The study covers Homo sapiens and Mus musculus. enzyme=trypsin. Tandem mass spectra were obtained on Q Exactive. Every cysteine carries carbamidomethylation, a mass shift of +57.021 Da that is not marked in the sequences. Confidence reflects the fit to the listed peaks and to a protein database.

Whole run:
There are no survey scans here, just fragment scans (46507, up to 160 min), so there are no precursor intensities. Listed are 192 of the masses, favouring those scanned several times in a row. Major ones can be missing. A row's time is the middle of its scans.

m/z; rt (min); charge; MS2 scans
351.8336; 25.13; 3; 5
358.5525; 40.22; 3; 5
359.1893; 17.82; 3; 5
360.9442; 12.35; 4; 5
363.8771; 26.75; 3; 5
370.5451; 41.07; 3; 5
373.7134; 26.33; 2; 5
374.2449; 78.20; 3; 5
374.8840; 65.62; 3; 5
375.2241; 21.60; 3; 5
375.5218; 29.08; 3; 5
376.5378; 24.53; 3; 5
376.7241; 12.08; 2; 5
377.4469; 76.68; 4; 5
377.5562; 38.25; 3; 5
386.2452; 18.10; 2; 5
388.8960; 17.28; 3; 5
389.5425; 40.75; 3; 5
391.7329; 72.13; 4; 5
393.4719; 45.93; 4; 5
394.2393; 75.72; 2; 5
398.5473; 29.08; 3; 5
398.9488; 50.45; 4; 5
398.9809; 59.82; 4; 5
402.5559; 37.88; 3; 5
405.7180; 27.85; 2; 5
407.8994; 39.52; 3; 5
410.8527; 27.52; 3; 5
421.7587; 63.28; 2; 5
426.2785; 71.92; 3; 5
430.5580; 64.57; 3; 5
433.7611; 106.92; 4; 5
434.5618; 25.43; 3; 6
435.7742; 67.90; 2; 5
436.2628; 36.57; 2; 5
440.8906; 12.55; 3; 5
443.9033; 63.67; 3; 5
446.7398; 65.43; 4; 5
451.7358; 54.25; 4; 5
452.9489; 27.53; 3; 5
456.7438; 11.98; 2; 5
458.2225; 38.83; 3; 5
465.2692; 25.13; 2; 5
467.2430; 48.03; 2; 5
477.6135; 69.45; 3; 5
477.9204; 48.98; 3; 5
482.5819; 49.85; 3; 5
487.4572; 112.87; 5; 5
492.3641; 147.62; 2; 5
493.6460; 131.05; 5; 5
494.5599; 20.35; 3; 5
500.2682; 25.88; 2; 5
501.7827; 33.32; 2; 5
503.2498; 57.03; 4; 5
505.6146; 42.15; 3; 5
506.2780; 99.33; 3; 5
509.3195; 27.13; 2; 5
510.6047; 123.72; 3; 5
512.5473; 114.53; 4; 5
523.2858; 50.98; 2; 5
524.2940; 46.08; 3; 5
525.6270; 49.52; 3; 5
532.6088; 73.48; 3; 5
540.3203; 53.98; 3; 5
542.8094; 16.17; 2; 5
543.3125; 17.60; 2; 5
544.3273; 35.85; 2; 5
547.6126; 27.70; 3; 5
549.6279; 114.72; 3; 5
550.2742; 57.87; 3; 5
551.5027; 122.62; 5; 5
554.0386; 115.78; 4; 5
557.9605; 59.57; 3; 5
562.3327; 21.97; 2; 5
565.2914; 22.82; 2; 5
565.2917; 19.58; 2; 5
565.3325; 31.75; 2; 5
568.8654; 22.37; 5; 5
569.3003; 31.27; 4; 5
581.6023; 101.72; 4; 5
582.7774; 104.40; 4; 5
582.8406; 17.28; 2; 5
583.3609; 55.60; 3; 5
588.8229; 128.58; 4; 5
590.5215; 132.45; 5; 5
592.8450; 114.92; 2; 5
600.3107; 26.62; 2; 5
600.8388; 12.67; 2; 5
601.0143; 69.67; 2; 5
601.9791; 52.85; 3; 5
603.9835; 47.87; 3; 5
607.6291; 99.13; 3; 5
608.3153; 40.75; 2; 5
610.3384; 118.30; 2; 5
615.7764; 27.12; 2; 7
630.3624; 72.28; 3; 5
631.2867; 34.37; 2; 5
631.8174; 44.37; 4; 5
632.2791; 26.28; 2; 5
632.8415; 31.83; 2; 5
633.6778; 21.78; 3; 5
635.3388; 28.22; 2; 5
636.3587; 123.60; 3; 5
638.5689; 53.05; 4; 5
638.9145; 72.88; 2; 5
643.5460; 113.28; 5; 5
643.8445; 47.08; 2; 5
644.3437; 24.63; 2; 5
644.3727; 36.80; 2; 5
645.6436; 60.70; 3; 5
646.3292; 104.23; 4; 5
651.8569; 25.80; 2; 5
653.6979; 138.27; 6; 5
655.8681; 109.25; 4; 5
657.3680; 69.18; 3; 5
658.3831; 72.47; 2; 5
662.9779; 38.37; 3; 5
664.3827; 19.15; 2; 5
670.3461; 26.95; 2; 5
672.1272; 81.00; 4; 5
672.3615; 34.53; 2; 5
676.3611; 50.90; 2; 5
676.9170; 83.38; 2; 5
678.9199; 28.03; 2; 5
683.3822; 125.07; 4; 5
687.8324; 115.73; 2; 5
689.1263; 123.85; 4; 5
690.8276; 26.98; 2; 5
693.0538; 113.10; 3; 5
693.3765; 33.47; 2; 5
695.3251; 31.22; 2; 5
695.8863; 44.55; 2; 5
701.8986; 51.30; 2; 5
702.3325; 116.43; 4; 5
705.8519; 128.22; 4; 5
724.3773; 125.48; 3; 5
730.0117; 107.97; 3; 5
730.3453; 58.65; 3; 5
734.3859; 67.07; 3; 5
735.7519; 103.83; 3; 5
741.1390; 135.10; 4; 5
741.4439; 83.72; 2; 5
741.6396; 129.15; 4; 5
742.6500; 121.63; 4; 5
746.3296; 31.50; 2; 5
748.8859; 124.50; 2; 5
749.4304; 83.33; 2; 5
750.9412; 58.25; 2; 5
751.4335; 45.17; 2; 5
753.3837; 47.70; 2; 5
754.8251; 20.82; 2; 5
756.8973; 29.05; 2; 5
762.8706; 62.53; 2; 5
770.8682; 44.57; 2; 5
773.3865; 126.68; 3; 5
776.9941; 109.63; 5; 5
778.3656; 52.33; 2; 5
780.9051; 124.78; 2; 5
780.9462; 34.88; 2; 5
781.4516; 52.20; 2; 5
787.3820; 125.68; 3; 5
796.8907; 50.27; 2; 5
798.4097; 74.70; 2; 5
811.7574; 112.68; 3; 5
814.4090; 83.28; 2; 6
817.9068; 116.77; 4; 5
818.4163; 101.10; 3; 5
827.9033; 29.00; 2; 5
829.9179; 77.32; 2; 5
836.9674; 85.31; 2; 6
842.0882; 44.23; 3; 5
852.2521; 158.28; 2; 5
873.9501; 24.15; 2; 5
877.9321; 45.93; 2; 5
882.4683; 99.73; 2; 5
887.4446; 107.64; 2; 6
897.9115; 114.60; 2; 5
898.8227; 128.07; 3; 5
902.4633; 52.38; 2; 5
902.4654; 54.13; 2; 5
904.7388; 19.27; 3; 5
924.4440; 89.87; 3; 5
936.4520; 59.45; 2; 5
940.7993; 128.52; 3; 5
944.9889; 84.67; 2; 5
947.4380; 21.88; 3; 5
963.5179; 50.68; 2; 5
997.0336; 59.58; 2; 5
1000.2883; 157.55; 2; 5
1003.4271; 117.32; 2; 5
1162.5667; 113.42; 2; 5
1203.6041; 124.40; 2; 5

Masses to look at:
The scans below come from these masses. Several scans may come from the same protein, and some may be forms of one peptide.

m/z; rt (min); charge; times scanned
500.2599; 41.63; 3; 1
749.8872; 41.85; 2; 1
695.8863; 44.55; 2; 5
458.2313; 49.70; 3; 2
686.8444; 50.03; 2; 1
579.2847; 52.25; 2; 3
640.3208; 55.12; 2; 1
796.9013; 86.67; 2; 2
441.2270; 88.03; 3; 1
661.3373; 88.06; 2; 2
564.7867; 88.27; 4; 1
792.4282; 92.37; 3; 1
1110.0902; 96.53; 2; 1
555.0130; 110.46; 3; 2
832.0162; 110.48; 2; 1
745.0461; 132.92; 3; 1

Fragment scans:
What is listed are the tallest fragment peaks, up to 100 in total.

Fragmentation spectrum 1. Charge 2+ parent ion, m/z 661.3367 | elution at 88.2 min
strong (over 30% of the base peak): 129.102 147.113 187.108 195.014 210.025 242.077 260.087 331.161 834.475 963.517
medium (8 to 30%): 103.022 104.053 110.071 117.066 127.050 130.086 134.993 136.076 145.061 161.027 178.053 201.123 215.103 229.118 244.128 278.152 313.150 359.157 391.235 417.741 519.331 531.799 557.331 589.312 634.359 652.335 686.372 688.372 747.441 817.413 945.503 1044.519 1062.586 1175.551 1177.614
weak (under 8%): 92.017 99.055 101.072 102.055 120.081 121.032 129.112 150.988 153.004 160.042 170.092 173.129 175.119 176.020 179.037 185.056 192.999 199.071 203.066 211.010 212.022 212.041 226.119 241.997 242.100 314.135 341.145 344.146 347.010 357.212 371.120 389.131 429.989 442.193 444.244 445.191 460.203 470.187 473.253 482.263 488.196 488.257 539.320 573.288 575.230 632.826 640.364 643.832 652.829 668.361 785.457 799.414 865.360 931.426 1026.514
Peaks accounted for:
ion	m/z
y(8)	963.517
b(3)	260.087
y(7)	834.475
b(3)-H2O	242.077
y(1)-H2O	129.102
a(4)	331.161
y(1)	147.113
DV-CO internal	187.108
y(4)	519.331
b(4)	359.157
y(2)	278.152
y(8)-H2O	945.503
y(5)	634.359
y(1)-NH3	130.086
y(6)	747.441
y(10)(2+)	589.312
b(10)	1044.519
b(2)	145.061
DK internal	244.128
b(2)-H2O	127.050
y(9)(2+)	531.799
y(9)	1062.586
DV internal	215.103
y(10)	1177.614
VE internal	229.118
y(3)	391.235
SL internal	201.123
b(11)	1175.551
a(2)	117.066
immonium M	104.053
parent-H2O(2+)	652.335
y(7)(2+)	417.741
y(8)-H2O(2+)	473.253
SL-CO internal	173.129
y(11)(2+)	632.826
LDK internal	357.212
SLDK internal	444.244
y(8)(2+)	482.263
b(5)	488.196
DVE internal	344.146
ESLD internal	445.191
b(4)-H2O	341.145
b(5)-H2O	470.187
b(6)	575.230
SD-H2O internal	185.056
SD internal	203.066
b(10)-H2O	1026.514
immonium E	102.055
a(5)	460.203
parent-NH3(2+)	652.829
Ranked matches:
1. GSDVESLDKLMK (almost certain, 99%)

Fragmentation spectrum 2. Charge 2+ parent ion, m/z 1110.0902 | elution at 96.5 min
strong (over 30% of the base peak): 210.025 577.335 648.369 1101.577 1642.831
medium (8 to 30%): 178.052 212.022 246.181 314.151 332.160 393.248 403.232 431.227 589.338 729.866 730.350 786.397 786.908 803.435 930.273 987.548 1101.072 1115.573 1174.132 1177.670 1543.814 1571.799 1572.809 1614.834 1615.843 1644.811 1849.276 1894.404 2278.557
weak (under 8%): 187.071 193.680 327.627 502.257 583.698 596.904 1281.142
Peaks accounted for:
ion	m/z
y(5)	577.335
b(15)	1642.831
parent-NH3(2+)	1101.577
y(6)	648.369
b(14) iso1	1572.809
a(14)	1543.814
b(14)	1571.799
parent-H2O(2+)	1101.072
a(15) iso1	1615.843
PSF internal	332.160
b(10)	1115.573
a(15)	1614.834
PSF-H2O internal	314.151
PSFV internal	431.227
b(14)(2+)	786.397
b(13)(2+)	729.866
y(3)	393.248
y(2)	246.181
Ranked matches:
1. LQSTSERLAETQNIAPSFVK (highly likely, 90%)

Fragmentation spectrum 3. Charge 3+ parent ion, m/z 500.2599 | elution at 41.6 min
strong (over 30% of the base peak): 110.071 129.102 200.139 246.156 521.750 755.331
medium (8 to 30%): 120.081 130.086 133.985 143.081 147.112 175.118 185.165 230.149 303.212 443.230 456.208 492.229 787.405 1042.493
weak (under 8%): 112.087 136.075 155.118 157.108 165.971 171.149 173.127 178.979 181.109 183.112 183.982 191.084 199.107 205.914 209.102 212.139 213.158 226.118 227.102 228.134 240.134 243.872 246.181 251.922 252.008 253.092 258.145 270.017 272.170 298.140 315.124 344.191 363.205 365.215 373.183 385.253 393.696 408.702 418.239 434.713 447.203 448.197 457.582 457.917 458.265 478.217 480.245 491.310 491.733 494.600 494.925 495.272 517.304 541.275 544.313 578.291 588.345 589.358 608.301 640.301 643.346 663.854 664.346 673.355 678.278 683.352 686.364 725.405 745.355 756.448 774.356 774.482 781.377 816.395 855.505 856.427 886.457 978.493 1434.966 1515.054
Peaks accounted for:
ion	m/z
y(1)-H2O	129.102
immonium H	110.071
y(9)(2+)	521.750
y(9)	1042.493
y(1)	147.112
y(1)-NH3	130.086
b(2)	230.149
immonium F	120.081
y(6)	745.355
y(7)	816.395
b(3)	344.191
y(3)	365.215
y(7)(2+)	408.702
y(4)	480.245
y(5)	608.301
PEAHQD internal	678.278
b(2)-H2O	212.139
y(6)(2+)	373.183
y(10)(2+)	578.291
PEA internal	298.140
y(3)(2+)	183.112
Ranked matches:
1. TKNIPEAHQDAFK (almost certain, 99%)

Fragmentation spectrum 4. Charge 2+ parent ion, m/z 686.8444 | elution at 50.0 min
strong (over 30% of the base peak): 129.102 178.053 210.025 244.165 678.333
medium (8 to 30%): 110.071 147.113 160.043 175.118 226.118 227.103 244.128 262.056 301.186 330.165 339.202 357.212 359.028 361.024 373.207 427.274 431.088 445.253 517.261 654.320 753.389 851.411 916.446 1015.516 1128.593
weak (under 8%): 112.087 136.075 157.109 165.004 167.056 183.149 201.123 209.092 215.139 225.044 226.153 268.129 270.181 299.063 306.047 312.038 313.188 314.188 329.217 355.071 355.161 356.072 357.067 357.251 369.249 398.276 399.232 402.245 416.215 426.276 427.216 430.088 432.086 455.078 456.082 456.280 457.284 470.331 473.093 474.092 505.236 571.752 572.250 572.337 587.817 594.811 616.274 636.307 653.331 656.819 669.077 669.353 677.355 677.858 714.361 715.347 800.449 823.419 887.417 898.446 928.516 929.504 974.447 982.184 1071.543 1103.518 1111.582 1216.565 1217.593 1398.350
Peaks accounted for:
ion	m/z
parent-NH3(2+)	678.333
y(1)	175.118
y(5)(2+)	330.165
b(7)	851.411
immonium H	110.071
b(3)	399.232
y(7)	887.417
y(10)	1216.565
immonium R-NH3	112.087
y(1)-H2O	157.109
y(4)-NH3	505.236
y(8)	974.447
immonium Y	136.075
a(7)	823.419
b(6)	714.361
Ranked matches:
1. RIESPMHPYSR (highly likely, 90%)

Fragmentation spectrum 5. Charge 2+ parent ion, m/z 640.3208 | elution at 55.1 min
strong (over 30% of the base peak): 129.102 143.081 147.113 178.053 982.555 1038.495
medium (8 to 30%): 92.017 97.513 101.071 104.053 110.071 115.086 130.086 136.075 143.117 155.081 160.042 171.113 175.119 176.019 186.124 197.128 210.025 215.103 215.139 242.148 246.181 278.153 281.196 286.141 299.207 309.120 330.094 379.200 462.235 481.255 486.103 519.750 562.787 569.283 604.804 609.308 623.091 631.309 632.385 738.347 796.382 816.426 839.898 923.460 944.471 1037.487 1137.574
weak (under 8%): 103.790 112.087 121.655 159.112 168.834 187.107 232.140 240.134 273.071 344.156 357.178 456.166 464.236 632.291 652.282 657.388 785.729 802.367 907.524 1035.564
Peaks accounted for:
ion	m/z
y(1)-H2O	129.102
y(1)	147.113
y(9)	1038.495
b(2)	143.081
y(9)(2+)	519.750
y(8)	923.460
a(2)	115.086
y(10)(2+)	569.283
y(8)(2+)	462.235
y(2)	278.153
y(1)-NH3	130.086
y(6)	738.347
y(3)	379.200
y(11)(2+)	604.804
immonium M	104.053
parent-H2O(2+)	631.309
AVD internal	286.141
y(5)	609.308
b(3)	242.148
y(10)	1137.574
b(8)	802.367
b(4)	357.178
Ranked matches:
1. AAVDGKEMVTMK (almost certain, 99%)

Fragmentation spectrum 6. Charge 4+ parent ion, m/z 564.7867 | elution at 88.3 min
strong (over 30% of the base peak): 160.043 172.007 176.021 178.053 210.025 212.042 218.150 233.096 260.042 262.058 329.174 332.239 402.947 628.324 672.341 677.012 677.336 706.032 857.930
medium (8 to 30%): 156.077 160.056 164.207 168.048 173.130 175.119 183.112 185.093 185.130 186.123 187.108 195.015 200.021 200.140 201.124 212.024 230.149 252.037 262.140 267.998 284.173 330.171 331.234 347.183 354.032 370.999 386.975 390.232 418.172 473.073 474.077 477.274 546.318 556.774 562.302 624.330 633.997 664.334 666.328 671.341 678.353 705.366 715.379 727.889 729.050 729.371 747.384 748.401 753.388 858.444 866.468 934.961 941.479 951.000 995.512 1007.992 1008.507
Peaks accounted for:
ion	m/z
y(17)(3+)	672.341
y(14)(2+)	857.930
b(7)	671.341
y(18)(3+)	705.366
y(8)	995.512
y(19)(3+)	729.050
y(11)(2+)	678.353
y(9)(2+)	562.302
y(12)(2+)	727.889
y(17)(2+)	1007.992
y(6)	753.388
y(16)(3+)	633.997
y(7)	866.468
y(5)	624.330
y(3)-NH3(2+)	187.108
y(16)-H2O(2+)	941.479
y(3)	390.232
y(4)	477.274
y(2)	262.140
Ranked matches:
1. AAVDGKEMVTMKELEFSKDK (almost certain, 99%)

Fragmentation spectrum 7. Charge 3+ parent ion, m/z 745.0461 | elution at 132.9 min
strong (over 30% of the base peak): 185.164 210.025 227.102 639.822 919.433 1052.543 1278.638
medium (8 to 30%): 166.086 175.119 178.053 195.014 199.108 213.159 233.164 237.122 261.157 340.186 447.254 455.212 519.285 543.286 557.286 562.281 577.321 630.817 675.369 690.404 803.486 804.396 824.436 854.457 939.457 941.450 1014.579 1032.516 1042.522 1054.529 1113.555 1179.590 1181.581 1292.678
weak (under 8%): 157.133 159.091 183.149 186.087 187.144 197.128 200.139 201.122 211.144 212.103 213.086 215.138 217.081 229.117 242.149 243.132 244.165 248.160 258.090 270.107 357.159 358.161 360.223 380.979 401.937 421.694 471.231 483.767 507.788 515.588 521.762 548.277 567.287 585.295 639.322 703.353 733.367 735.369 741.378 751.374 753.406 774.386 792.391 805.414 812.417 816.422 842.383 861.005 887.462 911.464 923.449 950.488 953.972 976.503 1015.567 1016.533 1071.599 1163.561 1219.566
Peaks accounted for:
ion	m/z
y(20)(2+)	1052.543
y(9)	919.433
y(11)	1179.590
y(10)	1032.516
y(3)	261.157
b(9)	941.450
y(6)	562.281
y(5)	447.254
y(8)	804.396
y(12)	1292.678
b(10)	1054.529
y(7)	675.369
b(6)	585.295
b(8)	842.383
b(9)-H2O	923.449
IDE internal	358.161
b(8)(2+)	421.694
b(9)(2+)	471.231
b(6)-H2O	567.287
y(4)	360.223
PCV internal	357.159
Ranked matches:
1. EAKANAPCVIFIDELDSVGGK (almost certain, 99%)

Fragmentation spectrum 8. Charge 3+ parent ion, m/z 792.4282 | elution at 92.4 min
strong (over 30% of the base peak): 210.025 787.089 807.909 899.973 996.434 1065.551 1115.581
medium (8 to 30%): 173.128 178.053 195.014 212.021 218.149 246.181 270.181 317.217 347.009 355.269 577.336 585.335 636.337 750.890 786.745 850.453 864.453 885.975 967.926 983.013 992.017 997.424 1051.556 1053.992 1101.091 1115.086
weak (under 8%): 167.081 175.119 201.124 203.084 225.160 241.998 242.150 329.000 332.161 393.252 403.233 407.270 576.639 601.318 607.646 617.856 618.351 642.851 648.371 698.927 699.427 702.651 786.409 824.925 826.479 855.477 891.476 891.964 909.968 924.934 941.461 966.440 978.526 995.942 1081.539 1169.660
Relative to scan 2, the neutral mass is about 156.10 Da heavier. Recurring here: scan 2's y(2), y(3), y(5) and y(6). Moved by the same mass, divided by the ion's charge: that scan's b(13)(2+) to 807.909 (b(14)(2+) here), b(14)(2+) to 864.453 (b(15)(2+) here).
Peaks accounted for:
ion	m/z
b(16)(2+)	899.973
b(19)(2+)	1065.551
b(20)(2+) iso1	1115.581
b(14)(2+)	807.909
y(5)	577.336
b(15)(2+)	864.453
y(20)-H2O(2+)	1101.091
y(2)	246.181
parent-NH3(3+)	786.745
b(18)-H2O(2+)	983.013
b(20)(2+)	1115.086
b(18)(2+)	992.017
b(13)(2+)	750.890
b(11)(2+)	636.337
y(6)	648.371
PSF internal	332.161
y(3)	393.252
Ranked matches:
1. RLQSTSERLAETQNIAPSFVK (highly likely, 90%)

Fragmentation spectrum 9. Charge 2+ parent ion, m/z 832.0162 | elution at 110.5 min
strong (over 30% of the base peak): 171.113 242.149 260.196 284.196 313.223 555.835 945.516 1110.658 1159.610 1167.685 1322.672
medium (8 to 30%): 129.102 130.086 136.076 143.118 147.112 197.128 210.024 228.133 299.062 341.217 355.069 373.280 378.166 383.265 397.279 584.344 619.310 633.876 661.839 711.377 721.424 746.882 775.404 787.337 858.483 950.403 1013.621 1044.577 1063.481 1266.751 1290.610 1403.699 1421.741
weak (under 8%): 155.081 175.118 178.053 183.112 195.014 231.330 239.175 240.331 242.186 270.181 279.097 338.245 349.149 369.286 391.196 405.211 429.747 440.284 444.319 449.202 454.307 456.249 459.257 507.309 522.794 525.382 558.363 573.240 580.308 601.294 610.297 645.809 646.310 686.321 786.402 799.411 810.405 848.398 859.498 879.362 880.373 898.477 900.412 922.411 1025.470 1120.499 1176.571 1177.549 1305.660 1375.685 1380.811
Peaks accounted for:
ion	m/z
y(12)	1167.685
b(3)	284.196
b(2)	171.113
y(11)(2+)	555.835
y(11)	1110.658
y(12)(2+)	584.344
y(13)	1266.751
b(4)	397.279
a(2)	143.118
y(10)	1013.621
y(13)(2+)	633.876
LLVG internal	383.265
LVG internal	270.181
y(10)(2+)	507.309
y(1)	175.118
a(4)	369.286
Ranked matches:
1. GILLVGPPGTGKTLLAR (highly likely, 90%)

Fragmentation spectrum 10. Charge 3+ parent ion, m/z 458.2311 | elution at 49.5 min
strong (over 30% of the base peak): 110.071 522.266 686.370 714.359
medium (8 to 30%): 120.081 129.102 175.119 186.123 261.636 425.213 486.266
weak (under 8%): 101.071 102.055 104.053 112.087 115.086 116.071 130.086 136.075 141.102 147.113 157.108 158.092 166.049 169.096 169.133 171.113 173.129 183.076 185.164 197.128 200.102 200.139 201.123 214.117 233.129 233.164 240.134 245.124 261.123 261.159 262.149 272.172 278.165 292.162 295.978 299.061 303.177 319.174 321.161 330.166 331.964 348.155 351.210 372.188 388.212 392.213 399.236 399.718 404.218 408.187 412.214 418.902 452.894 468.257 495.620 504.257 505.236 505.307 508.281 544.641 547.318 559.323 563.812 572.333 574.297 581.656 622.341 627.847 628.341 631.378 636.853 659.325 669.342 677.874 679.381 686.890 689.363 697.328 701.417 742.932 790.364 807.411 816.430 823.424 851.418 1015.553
Same neutral mass as scan 4, in a different charge state. Recurring here: that scan's b(3), b(6), b(7), y(1) and y(5)(2+).
Peaks accounted for:
ion	m/z
immonium H	110.071
y(4)	522.266
b(6)	714.359
b(4)	486.266
y(4)(2+)	261.636
y(1)	175.119
y(3)	425.213
y(5)	659.325
y(5)(2+)	330.166
y(4)-NH3	505.236
b(7)	851.418
b(3)	399.236
b(4)-H2O	468.257
a(7)	823.424
y(2)	262.149
immonium Y	136.075
PY-CO internal	233.129
immonium R-NH3	112.087
y(2)-NH3	245.124
y(3)-NH3	408.187
b(5)(2+)	292.162
y(4)-H2O	504.257
y(1)-NH3	158.092
immonium E	102.055
PY internal	261.123
y(5)-H2O(2+)	321.161
y(1)-H2O	157.108
b(6)-NH3	697.328
PYS internal	348.155
y(6)	790.364
immonium M	104.053
Ranked matches:
1. RIESPMHPYSR (almost certain, 99%)

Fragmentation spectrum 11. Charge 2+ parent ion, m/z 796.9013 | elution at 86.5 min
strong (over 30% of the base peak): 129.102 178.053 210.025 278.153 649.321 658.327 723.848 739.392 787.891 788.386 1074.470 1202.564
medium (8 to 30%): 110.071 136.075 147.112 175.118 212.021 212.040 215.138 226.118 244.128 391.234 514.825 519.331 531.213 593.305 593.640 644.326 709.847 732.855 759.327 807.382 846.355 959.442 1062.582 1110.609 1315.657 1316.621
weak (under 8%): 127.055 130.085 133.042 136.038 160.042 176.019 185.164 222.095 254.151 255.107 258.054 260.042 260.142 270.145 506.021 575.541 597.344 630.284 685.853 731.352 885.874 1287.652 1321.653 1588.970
Compared with scan 1, the neutral mass is about 271.13 Da heavier. The peaks in common include that scan's y(1), y(2), y(3), y(4) and y(9). Shifted by that mass: that scan's b(3) to 531.213 (b(5) here), b(4) to 630.284 (b(6) here), b(5) to 759.327 (b(7) here), b(6) to 846.355 (b(8) here), b(10) to 1315.657 (b(12) here).
Peaks accounted for:
ion	m/z
y(1)-H2O	129.102
b(12)(2+)	658.327
b(10)	1074.470
parent-NH3(2+)	788.386
b(12)-H2O(2+)	649.321
y(2)	278.153
parent-H2O(2+)	787.891
b(13)(2+)	723.848
y(13)(2+)	739.392
b(11)	1202.564
b(5)	531.213
y(1)	147.112
y(3)	391.234
b(9)	959.442
y(4)	519.331
b(12)	1315.657
b(7)	759.327
DK internal	244.128
y(9)	1062.582
b(8)	846.355
y(12)	1321.653
y(2)-H2O	260.142
a(12)	1287.652
b(2)-NH3	255.107
b(6)	630.284
y(1)-NH3	130.085
Ranked matches:
1. DRGSDVESLDKLMK (almost certain, 99%)

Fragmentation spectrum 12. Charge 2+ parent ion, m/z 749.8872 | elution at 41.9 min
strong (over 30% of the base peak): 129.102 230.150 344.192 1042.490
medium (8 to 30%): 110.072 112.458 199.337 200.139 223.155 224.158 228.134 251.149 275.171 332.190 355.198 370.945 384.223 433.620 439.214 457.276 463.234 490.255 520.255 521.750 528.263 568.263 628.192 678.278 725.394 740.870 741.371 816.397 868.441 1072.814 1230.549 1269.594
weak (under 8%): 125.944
Same neutral mass as scan 3, in a different charge state and at about the same time. Shared peaks include that scan's b(2), b(3), y(7), y(9) and y(9)(2+).
Peaks accounted for:
ion	m/z
y(9)	1042.490
y(1)-H2O	129.102
b(3)	344.192
b(2)	230.150
parent-NH3(2+)	741.371
immonium H	110.072
y(7)	816.397
b(4)	457.276
PEAHQD internal	678.278
y(9)(2+)	521.750
Ranked matches:
1. TKNIPEAHQDAFK (highly likely, 90%)

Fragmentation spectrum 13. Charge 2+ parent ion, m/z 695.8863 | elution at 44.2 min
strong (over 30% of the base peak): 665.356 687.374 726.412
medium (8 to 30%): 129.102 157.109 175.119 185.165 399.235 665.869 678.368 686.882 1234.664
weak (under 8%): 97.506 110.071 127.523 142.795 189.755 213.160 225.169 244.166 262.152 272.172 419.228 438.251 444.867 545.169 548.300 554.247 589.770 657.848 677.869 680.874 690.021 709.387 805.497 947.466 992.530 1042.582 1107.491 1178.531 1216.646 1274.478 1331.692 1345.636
Peaks accounted for:
ion	m/z
parent-NH3(2+)	687.374
y(6)	665.356
b(6)	726.412
parent-H2O(2+)	686.882
y(1)	175.119
y(11)	1234.664
VL-CO internal	185.165
b(3)	399.235
y(1)-H2O	157.109
y(9)	992.530
VL internal	213.160
b(9)	1042.582
b(11)	1216.646
b(6)-NH3	709.387
y(2)	262.152
Ranked matches:
1. RLEVLDSTKSSR (almost certain, 99%)

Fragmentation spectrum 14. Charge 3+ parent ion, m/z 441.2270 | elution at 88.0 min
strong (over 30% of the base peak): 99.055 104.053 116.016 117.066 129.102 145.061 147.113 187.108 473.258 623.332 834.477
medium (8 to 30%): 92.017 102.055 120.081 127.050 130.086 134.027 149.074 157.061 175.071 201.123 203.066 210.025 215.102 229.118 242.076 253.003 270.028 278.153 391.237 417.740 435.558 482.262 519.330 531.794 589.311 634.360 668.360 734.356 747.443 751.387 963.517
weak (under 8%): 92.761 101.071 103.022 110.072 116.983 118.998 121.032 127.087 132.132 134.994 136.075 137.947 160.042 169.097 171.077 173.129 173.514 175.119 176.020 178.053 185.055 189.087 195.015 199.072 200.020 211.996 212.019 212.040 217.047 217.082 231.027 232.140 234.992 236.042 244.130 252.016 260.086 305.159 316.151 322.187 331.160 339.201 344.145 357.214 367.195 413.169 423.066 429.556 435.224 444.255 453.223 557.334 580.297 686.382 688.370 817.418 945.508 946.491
The same neutral mass as scan 1, at another charge and at about the same time. The peaks in common include scan 1's y(5), y(6), y(7), y(7)(2+), y(8), y(8)(2+), y(9)(2+) and y(10)(2+).
Peaks accounted for:
ion	m/z
a(2)	117.066
y(1)-H2O	129.102
y(7)	834.477
b(2)	145.061
immonium M	104.053
y(8)-H2O(2+)	473.258
y(1)	147.113
y(8)	963.517
y(1)-NH3	130.086
y(5)	634.360
b(3)-H2O	242.076
y(7)(2+)	417.740
y(8)(2+)	482.262
y(9)(2+)	531.794
b(2)-H2O	127.050
y(10)(2+)	589.311
immonium E	102.055
y(4)	519.330
y(2)	278.153
y(3)	391.237
y(6)	747.443
parent-H2O(3+) iso1	435.558
parent-H2O(3+)	435.224
DVE internal	344.145
LDK internal	357.214
y(8)-H2O	945.508
y(8)-NH3	946.491
VES internal	316.151
b(3)	260.086
y(10)-H2O(2+)	580.297
Ranked matches:
1. GSDVESLDKLMK (almost certain, 99%)

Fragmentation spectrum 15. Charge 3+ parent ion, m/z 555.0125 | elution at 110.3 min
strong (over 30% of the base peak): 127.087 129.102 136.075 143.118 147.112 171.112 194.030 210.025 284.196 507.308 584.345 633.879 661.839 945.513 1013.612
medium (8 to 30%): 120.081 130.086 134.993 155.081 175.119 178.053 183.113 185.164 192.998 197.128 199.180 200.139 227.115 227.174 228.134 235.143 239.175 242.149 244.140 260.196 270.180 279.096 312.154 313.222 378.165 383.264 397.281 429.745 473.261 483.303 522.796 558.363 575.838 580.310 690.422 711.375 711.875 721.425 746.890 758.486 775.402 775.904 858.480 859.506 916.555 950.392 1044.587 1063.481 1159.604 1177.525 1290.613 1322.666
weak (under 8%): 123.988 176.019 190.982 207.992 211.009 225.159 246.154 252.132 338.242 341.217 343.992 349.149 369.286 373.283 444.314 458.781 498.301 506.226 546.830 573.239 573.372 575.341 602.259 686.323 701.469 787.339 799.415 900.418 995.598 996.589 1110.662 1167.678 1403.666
The same neutral mass as scan 9, in a different charge state and at about the same time. Shared peaks include that scan's b(4), y(1), y(10), y(10)(2+), y(11), y(12), y(12)(2+) and y(13)(2+).
Peaks accounted for:
ion	m/z
b(2)	171.112
y(12)(2+)	584.345
y(10)	1013.612
a(2)	143.118
b(3)	284.196
y(13)(2+)	633.879
y(10)(2+)	507.308
y(9)	916.555
y(14)(2+)	690.422
y(1)	175.119
b(4)	397.281
y(7)	758.486
LVG internal	270.180
y(12)-H2O(2+) iso1	575.838
LLVG internal	383.264
y(12)-H2O(2+)	575.341
y(12)	1167.678
y(5)	573.372
a(4)	369.286
y(10)-NH3	996.589
y(11)	1110.662
y(11)-H2O(2+)	546.830
y(2)	246.154
y(9)(2+)	458.781
y(10)-H2O	995.598
y(10)-H2O(2+)	498.301
y(6)	701.469
GPP internal	252.132
Ranked matches:
1. GILLVGPPGTGKTLLAR (almost certain, 99%)

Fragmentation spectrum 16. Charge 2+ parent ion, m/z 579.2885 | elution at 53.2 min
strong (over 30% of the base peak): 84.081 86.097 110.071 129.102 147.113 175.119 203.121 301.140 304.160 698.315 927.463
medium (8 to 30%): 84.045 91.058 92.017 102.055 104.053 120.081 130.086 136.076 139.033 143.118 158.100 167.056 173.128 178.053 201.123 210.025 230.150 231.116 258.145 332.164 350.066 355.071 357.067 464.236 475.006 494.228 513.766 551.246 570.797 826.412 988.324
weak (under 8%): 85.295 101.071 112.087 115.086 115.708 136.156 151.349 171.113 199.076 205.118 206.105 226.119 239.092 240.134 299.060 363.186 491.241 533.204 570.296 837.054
Peaks accounted for:
ion	m/z
a(2)	203.121
y(1)-H2O	129.102
immonium K-NH3	84.081
y(6)	698.315
y(8)	927.463
y(1)	147.113
immonium M	104.053
b(2)	231.116
y(8)(2+)	464.236
y(1)-NH3	130.086
immonium E-H2O	84.045
y(7)	826.412
y(2)-H2O	258.145
y(5)	551.246
y(9)(2+)	513.766
immonium E	102.055
immonium F	120.081
y(4)	494.228
b(3)	332.164
y(3)	363.186
Ranked matches:
1. MVTKFGMSEK (almost certain, 99%)

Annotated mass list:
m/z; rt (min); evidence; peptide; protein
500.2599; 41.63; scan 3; TKNIPEAHQDAFK; YME1L1
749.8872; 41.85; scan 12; TKNIPEAHQDAFK; YME1L1
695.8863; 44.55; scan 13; RLEVLDSTKSSR; UQCRFS1 (or a close relative)
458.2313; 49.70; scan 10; RIESPMHPYSR; YME1L1
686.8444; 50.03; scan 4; RIESPMHPYSR; YME1L1
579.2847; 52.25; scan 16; MVTKFGMSEK; YME1L1
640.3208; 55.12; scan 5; AAVDGKEMVTMK; YME1L1
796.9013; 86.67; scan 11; DRGSDVESLDKLMK; YME1L1
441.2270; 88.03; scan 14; GSDVESLDKLMK; YME1L1
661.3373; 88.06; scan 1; GSDVESLDKLMK; YME1L1
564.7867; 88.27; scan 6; AAVDGKEMVTMKELEFSKDK; YME1L1
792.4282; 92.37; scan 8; RLQSTSERLAETQNIAPSFVK; YME1L1
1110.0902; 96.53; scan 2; LQSTSERLAETQNIAPSFVK; YME1L1
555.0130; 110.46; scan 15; GILLVGPPGTGKTLLAR; YME1L1
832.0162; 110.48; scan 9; GILLVGPPGTGKTLLAR; YME1L1
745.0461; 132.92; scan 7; EAKANAPCVIFIDELDSVGGK; YME1L1

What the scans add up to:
- Scans 1, 2, 3, 4, 5, 6, 7, 8, 9, 10, 11, 12, 14, 15 and 16: 11 peptides of ATP-dependent zinc metalloprotease YME1L1 (YME1L1, Q96TA2). These scans cover residues 217-237, 243-269, 374-390, 426-457, 557-576 and 688-697 of its 773 residues.